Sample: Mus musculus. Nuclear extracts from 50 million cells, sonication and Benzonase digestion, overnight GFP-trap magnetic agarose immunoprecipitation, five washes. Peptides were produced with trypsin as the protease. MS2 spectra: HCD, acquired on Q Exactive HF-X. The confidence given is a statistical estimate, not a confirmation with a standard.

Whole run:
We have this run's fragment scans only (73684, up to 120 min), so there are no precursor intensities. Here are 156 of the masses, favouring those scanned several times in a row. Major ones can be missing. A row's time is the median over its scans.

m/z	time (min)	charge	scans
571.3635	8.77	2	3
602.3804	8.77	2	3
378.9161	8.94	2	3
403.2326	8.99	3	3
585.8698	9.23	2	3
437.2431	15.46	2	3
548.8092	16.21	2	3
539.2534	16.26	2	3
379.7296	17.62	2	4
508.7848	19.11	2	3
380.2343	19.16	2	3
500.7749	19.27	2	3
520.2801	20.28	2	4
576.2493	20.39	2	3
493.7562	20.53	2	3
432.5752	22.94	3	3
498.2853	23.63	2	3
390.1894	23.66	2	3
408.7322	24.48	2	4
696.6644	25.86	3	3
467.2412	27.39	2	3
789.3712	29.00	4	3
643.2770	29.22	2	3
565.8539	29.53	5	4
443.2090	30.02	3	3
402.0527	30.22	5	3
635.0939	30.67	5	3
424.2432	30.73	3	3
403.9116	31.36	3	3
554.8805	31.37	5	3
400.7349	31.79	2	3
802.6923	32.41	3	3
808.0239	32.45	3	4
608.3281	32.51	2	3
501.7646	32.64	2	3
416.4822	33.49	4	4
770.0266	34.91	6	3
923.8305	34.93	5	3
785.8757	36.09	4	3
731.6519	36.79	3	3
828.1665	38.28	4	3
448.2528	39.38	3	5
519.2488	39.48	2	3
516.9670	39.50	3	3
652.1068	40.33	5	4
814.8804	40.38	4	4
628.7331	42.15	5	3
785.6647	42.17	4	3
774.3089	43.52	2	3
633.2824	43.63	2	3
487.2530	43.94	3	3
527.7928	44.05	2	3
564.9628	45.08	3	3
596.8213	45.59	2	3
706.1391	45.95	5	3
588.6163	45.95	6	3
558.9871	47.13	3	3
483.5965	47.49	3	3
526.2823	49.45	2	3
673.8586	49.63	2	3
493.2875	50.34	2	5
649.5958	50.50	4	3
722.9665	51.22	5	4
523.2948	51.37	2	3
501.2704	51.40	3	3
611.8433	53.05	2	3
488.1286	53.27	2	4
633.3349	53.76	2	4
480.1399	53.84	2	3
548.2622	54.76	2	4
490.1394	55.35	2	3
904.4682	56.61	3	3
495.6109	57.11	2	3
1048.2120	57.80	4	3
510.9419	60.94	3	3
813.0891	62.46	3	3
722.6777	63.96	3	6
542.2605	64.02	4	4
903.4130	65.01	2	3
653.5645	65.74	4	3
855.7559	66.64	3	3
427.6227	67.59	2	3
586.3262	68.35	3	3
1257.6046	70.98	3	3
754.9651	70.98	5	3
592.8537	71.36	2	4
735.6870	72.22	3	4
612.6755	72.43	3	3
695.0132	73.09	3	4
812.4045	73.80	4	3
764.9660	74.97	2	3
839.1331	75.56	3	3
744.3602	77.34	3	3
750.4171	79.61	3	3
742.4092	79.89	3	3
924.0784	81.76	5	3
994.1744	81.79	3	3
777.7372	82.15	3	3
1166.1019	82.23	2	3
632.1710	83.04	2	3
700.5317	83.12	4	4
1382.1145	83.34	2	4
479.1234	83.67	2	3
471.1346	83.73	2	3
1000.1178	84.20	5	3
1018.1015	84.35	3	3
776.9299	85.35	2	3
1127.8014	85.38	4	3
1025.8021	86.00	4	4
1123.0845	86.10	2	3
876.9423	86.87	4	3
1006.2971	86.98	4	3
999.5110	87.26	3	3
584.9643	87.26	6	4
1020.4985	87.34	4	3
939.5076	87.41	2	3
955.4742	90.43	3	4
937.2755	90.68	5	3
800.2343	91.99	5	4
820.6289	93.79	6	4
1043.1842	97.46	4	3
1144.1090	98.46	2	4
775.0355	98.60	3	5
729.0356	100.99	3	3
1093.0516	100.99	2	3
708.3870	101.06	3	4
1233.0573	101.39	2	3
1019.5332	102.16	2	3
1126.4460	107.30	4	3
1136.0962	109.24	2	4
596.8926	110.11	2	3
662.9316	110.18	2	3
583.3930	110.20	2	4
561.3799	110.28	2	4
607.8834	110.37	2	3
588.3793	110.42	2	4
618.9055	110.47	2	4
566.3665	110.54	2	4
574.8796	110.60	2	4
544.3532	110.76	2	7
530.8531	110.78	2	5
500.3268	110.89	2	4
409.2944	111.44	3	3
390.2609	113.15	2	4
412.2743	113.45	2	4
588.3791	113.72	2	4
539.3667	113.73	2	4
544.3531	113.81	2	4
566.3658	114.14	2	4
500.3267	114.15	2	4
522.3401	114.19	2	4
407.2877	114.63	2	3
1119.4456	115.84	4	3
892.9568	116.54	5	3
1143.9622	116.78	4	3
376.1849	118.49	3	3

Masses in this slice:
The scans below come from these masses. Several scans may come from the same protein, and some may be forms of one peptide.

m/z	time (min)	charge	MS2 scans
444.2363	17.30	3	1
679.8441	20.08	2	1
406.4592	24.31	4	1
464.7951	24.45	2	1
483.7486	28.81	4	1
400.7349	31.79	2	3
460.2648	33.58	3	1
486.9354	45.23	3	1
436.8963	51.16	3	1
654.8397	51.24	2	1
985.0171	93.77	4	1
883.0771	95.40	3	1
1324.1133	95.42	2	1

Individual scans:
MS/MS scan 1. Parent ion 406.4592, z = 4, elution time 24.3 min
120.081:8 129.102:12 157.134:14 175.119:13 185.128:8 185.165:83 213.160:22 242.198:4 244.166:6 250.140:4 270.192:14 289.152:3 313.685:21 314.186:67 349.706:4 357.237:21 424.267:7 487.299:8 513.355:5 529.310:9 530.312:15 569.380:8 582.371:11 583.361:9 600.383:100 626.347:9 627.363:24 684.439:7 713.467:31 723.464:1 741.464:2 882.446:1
Assignment: RIPGSTEAFSHQHR, probability 0.90
Interpreted peaks: 175.12 is y1; 289.15 is y4^2; 270.19 is b2; 424.27 is b4; 242.20 is a2; 120.08 is F immonium

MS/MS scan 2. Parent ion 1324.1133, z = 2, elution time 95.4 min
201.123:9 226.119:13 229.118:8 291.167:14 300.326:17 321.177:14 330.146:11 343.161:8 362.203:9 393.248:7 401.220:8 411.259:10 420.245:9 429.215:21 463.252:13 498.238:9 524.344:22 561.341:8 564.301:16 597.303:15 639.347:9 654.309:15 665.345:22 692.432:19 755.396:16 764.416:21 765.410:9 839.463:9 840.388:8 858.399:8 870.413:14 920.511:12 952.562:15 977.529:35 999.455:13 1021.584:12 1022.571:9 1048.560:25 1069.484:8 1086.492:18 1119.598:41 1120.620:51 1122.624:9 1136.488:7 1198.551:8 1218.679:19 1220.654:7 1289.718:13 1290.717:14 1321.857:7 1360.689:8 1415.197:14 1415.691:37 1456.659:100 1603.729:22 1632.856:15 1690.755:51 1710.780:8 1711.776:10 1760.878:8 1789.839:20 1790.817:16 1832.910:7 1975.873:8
Assignment: EVLNDTWVSFPSWSEDSTFVSSK, probability 0.99
Interpreted peaks: 321.18 is y3; 420.25 is y4; 755.40 is y7; 870.41 is y8; 999.46 is y9; 1086.49 is y10; 1456.66 is y13; 1603.73 is y14; 1690.76 is y15; 1789.84 is y16; 229.12 is b2; 858.40 is b7; 654.31 is b6-18; 840.39 is b7-18; 201.12 is a2; 343.16 is internal LND

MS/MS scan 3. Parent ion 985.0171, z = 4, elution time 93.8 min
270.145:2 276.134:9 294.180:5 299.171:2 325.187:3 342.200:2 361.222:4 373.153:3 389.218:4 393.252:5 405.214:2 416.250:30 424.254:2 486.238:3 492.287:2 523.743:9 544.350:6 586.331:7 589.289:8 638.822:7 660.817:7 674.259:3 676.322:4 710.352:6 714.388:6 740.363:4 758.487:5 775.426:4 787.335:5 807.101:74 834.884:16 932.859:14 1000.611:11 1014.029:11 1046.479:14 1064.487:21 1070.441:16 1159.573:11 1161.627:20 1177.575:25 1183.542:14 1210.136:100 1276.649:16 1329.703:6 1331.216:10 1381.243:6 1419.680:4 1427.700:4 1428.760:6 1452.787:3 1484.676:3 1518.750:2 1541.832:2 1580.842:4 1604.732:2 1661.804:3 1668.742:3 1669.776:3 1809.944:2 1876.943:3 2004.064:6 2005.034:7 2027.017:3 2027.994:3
Assignment: AFGLSEASETALVLEPPVVSMEVQESHVLETLKPATK, probability 0.90
Interpreted peaks: 416.25 is y4; 544.35 is y5; 758.49 is y7; 1000.61 is y9; 1452.79 is y13; 1580.84 is y14; 2027.02 is y18; 1014.03 is y18^2; 1161.63 is y21^2; 1210.14 is y22^2; 807.10 is y22^3; 1331.22 is y24^2; 276.13 is b3; 389.22 is b4; 676.32 is b7; 1064.49 is b11; 1177.58 is b12; 1276.65 is b13; 1518.75 is b15; 1419.68 is b27^2; 1809.94 is b34^2; 492.29 is y9-17^2; 1428.76 is y26-17^2; 1046.48 is b11-18; 1159.57 is b12-18; 361.22 is a4; 270.15 is internal PAT; 294.18 is internal PPV; 342.20 is internal VLE; 393.25 is internal PPVV; 405.21 is internal FGLS

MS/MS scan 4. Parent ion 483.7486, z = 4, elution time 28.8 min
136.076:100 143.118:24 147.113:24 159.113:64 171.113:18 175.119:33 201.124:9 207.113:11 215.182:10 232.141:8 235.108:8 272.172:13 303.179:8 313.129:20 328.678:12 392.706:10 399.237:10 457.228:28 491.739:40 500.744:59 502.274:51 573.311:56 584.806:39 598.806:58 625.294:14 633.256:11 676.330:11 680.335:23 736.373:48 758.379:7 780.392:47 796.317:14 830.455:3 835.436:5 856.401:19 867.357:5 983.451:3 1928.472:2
Assignment: RRLDDQESPVYAAQQR, probability 0.99
Interpreted peaks: 175.12 is y1; 303.18 is y2; 502.27 is y4; 573.31 is y5; 736.37 is y6; 835.44 is y7; 328.68 is b5^2; 392.71 is b6^2; 457.23 is b7^2; 500.74 is b8^2; 598.81 is b10^2; 680.34 is b11^2; 983.45 is b8-17; 491.74 is b8-18^2; 207.11 is internal YA-28; 235.11 is internal YA; 136.08 is Y immonium

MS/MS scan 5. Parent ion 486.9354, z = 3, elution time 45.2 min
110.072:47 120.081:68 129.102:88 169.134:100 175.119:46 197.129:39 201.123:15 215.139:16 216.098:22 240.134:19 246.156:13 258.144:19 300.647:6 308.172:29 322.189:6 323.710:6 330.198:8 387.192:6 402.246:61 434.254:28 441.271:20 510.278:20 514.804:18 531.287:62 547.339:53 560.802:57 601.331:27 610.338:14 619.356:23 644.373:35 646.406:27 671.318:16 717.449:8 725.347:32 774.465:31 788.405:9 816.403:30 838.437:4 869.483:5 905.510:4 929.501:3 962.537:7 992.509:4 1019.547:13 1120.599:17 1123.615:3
Assignment: AAPVTGGMGAVLMRK, probability 0.99
Interpreted peaks: 434.25 is y3; 547.34 is y4; 646.41 is y5; 323.71 is y5^2; 717.45 is y6; 774.47 is y7; 905.51 is y8; 962.54 is y9; 1019.55 is y10; 510.28 is y10^2; 1120.60 is y11; 560.80 is y11^2; 610.34 is y12^2; 240.13 is b3; 129.10 is y1-18; 601.33 is y12-18^2; 216.10 is internal TGG; 258.14 is internal VTG

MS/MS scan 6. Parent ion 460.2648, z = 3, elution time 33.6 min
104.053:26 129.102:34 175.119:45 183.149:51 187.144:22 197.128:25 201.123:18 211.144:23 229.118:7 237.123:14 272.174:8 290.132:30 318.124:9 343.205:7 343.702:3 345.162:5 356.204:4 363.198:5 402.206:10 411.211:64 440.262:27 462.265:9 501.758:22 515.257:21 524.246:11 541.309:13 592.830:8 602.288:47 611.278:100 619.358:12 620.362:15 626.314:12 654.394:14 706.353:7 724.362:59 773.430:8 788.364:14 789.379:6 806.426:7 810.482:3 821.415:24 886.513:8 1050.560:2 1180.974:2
Assignment: SRPTVLVGEPAPR, probability 0.99
Interpreted peaks: 175.12 is y1; 272.17 is y2; 343.21 is y3; 440.26 is y4; 363.20 is y7^2; 541.31 is b5; 654.39 is b6; 810.48 is b8

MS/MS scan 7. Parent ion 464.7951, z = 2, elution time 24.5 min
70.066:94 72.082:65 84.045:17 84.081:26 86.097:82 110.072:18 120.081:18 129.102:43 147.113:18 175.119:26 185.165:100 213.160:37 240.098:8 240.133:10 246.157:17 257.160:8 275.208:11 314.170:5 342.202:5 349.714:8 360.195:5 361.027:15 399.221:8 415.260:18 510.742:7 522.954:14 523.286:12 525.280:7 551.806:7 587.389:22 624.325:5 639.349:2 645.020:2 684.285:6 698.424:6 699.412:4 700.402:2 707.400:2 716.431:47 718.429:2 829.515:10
Assignment: VLEAIQKK, probability 0.99
Interpreted peaks: 147.11 is y1; 275.21 is y2; 587.39 is y5; 716.43 is y6; 829.52 is y7; 415.26 is y7^2; 213.16 is b2; 342.20 is b3; 129.10 is y1-18; 698.42 is y6-18; 349.71 is y6-18^2; 185.17 is a2; 257.16 is internal QK; 314.17 is internal LEA; 72.08 is V immonium; 84.05 is E-18 immonium; 84.08 is K-17 immonium; 86.10 is L/I immonium

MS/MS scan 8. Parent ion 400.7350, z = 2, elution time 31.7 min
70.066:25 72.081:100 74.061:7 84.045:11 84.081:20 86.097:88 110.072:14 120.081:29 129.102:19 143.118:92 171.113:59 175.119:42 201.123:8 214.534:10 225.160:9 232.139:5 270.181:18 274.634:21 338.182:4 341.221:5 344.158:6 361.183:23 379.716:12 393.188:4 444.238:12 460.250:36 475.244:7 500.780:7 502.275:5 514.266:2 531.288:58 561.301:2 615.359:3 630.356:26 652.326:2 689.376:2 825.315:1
Assignment: GLVAVGER, probability 0.99
Interpreted peaks: 175.12 is y1; 361.18 is y3; 460.25 is y4; 531.29 is y5; 630.36 is y6; 171.11 is b2; 270.18 is b3; 341.22 is b4; 344.16 is y3-17; 514.27 is y5-17; 143.12 is a2; 72.08 is V immonium; 84.05 is E-18 immonium; 86.10 is L/I immonium

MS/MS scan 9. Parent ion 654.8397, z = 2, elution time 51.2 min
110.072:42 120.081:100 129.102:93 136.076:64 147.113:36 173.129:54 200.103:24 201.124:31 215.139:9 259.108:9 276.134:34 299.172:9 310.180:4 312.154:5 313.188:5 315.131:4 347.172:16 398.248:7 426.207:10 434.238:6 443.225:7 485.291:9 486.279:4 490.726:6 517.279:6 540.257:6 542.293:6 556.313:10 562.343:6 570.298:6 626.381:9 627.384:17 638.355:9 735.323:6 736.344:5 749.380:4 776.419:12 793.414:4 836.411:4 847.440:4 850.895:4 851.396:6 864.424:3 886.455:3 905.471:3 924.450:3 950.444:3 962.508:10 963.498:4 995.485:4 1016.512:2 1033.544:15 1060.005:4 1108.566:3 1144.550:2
Assignment: FQAWVDKWTK, probability 0.99
Interpreted peaks: 147.11 is y1; 434.24 is y3; 562.34 is y4; 776.42 is y6; 962.51 is y7; 1033.54 is y8; 517.28 is y8^2; 276.13 is b2; 347.17 is b3; 129.10 is y1-18; 1016.51 is y8-17; 259.11 is b2-17; 1144.55 is b9-18; 120.08 is F immonium

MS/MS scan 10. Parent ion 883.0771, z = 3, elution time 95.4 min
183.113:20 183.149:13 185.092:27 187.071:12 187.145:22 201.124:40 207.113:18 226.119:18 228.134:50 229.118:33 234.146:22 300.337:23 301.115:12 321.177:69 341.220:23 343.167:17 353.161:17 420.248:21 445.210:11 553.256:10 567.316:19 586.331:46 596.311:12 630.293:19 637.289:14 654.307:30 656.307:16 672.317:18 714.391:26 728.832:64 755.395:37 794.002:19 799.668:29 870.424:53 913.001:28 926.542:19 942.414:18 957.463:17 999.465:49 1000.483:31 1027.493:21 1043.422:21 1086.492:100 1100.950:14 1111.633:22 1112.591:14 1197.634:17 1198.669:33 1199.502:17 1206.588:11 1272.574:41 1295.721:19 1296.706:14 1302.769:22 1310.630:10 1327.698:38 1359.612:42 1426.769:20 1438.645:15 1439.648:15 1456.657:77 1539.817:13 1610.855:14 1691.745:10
The same neutral mass as scan 2, at another charge and at about the same time. Shared peaks include scan 2's b2, y3, y4, y7, y8, y9, y10 and y13.
Assignment: EVLNDTWVSFPSWSEDSTFVSSK, probability 0.99
Interpreted peaks: 234.15 is y2; 321.18 is y3; 420.25 is y4; 567.32 is y5; 755.40 is y7; 870.42 is y8; 999.47 is y9; 1086.49 is y10; 1272.57 is y11; 1359.61 is y12; 1456.66 is y13; 728.83 is y13^2; 229.12 is b2; 672.32 is b6; 957.46 is b8; 1438.65 is y13-18; 1439.65 is y13-17; 553.26 is b5-18; 654.31 is b6-18; 201.12 is a2; 185.09 is internal PS; 228.13 is internal LN

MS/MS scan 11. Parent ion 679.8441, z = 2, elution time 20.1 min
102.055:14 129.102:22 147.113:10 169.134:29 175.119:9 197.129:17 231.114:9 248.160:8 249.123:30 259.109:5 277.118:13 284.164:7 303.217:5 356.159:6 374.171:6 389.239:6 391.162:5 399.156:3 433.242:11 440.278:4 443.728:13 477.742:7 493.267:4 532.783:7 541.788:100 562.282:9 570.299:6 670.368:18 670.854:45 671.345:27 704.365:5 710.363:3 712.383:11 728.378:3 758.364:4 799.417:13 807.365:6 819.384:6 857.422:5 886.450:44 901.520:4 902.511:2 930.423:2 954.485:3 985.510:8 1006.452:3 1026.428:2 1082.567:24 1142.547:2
Assignment: EFPVSSGSQHRK, probability 0.99
Interpreted peaks: 147.11 is y1; 303.22 is y2; 440.28 is y3; 712.38 is y6; 799.42 is y7; 886.45 is y8; 443.73 is y8^2; 985.51 is y9; 493.27 is y9^2; 1082.57 is y10; 541.79 is y10^2; 277.12 is b2; 374.17 is b3; 129.10 is y1-18; 532.78 is y10-18^2; 259.11 is b2-18; 356.16 is b3-18; 102.06 is a1; 249.12 is a2; 169.13 is internal PV-28; 197.13 is internal PV
Probably mixed in: KAQGGQASEEGADRNGGPGEDAAEGQTK, 4+, precursor 679.56. Ions: 248.16 is y2; 433.24 is y4; 562.28 is y5; 570.30 is b6; 819.38 is y8

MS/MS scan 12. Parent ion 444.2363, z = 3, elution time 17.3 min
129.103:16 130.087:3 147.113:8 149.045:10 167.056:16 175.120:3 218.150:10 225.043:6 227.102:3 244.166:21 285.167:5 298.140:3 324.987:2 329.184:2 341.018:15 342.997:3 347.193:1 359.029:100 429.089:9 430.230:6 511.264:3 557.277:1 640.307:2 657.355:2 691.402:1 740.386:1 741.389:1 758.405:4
Assignment: RQPEESESKLK, probability 0.90
Interpreted peaks: 147.11 is y1; 691.40 is y6; 285.17 is b2; 511.26 is b4; 640.31 is b5; 129.10 is y1-18; 130.09 is y1-17

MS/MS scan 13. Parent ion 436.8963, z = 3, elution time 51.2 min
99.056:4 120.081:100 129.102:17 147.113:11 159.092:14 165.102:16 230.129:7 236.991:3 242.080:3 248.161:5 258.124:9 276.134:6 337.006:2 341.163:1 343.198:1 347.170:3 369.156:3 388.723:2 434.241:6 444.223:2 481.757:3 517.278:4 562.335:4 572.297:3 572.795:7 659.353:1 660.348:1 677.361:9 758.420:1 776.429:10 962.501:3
The same neutral mass as scan 9, in a different charge state and at about the same time. Shared peaks include that scan's b2, b3, y1, y3, y4, y6, y7 and y8^2.
Assignment: FQAWVDKWTK, probability 0.99
Interpreted peaks: 147.11 is y1; 248.16 is y2; 434.24 is y3; 562.34 is y4; 677.36 is y5; 776.43 is y6; 388.72 is y6^2; 962.50 is y7; 481.76 is y7^2; 517.28 is y8^2; 276.13 is b2; 347.17 is b3; 129.10 is y1-18; 659.35 is y5-18; 758.42 is y6-18; 572.30 is y9-18^2; 572.80 is y9-17^2; 258.12 is b2-18; 343.20 is internal VDK; 120.08 is F immonium; 159.09 is W immonium

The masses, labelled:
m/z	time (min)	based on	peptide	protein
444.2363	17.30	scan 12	RQPEESESKLK	Son
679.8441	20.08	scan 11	EFPVSSGSQHRK	Son
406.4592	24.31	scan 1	RIPGSTEAFSHQHR	Sin3a
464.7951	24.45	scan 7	VLEAIQKK	Sin3a
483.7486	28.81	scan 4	RRLDDQESPVYAAQQR	Sin3a
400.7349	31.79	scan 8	GLVAVGER	Son
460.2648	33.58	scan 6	SRPTVLVGEPAPR	Zscan26
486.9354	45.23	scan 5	AAPVTGGMGAVLMRK	Son
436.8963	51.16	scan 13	FQAWVDKWTK	Sin3a
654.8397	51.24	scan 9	FQAWVDKWTK	Sin3a
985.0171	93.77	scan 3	AFGLSEASETALVLEPPVVSMEVQESHVLETLKPATK	Son
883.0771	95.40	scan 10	EVLNDTWVSFPSWSEDSTFVSSK	Sin3a (or a close relative)
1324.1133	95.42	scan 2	EVLNDTWVSFPSWSEDSTFVSSK	Sin3a (or a close relative)

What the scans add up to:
- Scans 1, 2, 4, 7, 9, 10 and 13: 5 peptides of Paired amphipathic helix protein Sin3a (Sin3a, Q60520). These scans cover residues 3-32, 580-602, 633-640 and 1211-1220 of its 1274 residues. 1 of the peptides could also come from a close relative.
- Scans 3, 5, 8, 11 and 12: 5 peptides of Protein SON (Son, Q9QX47). These scans cover residues 131-141, 171-207, 2192-2203, 2319-2333 and 2363-2370 of its 2444 residues.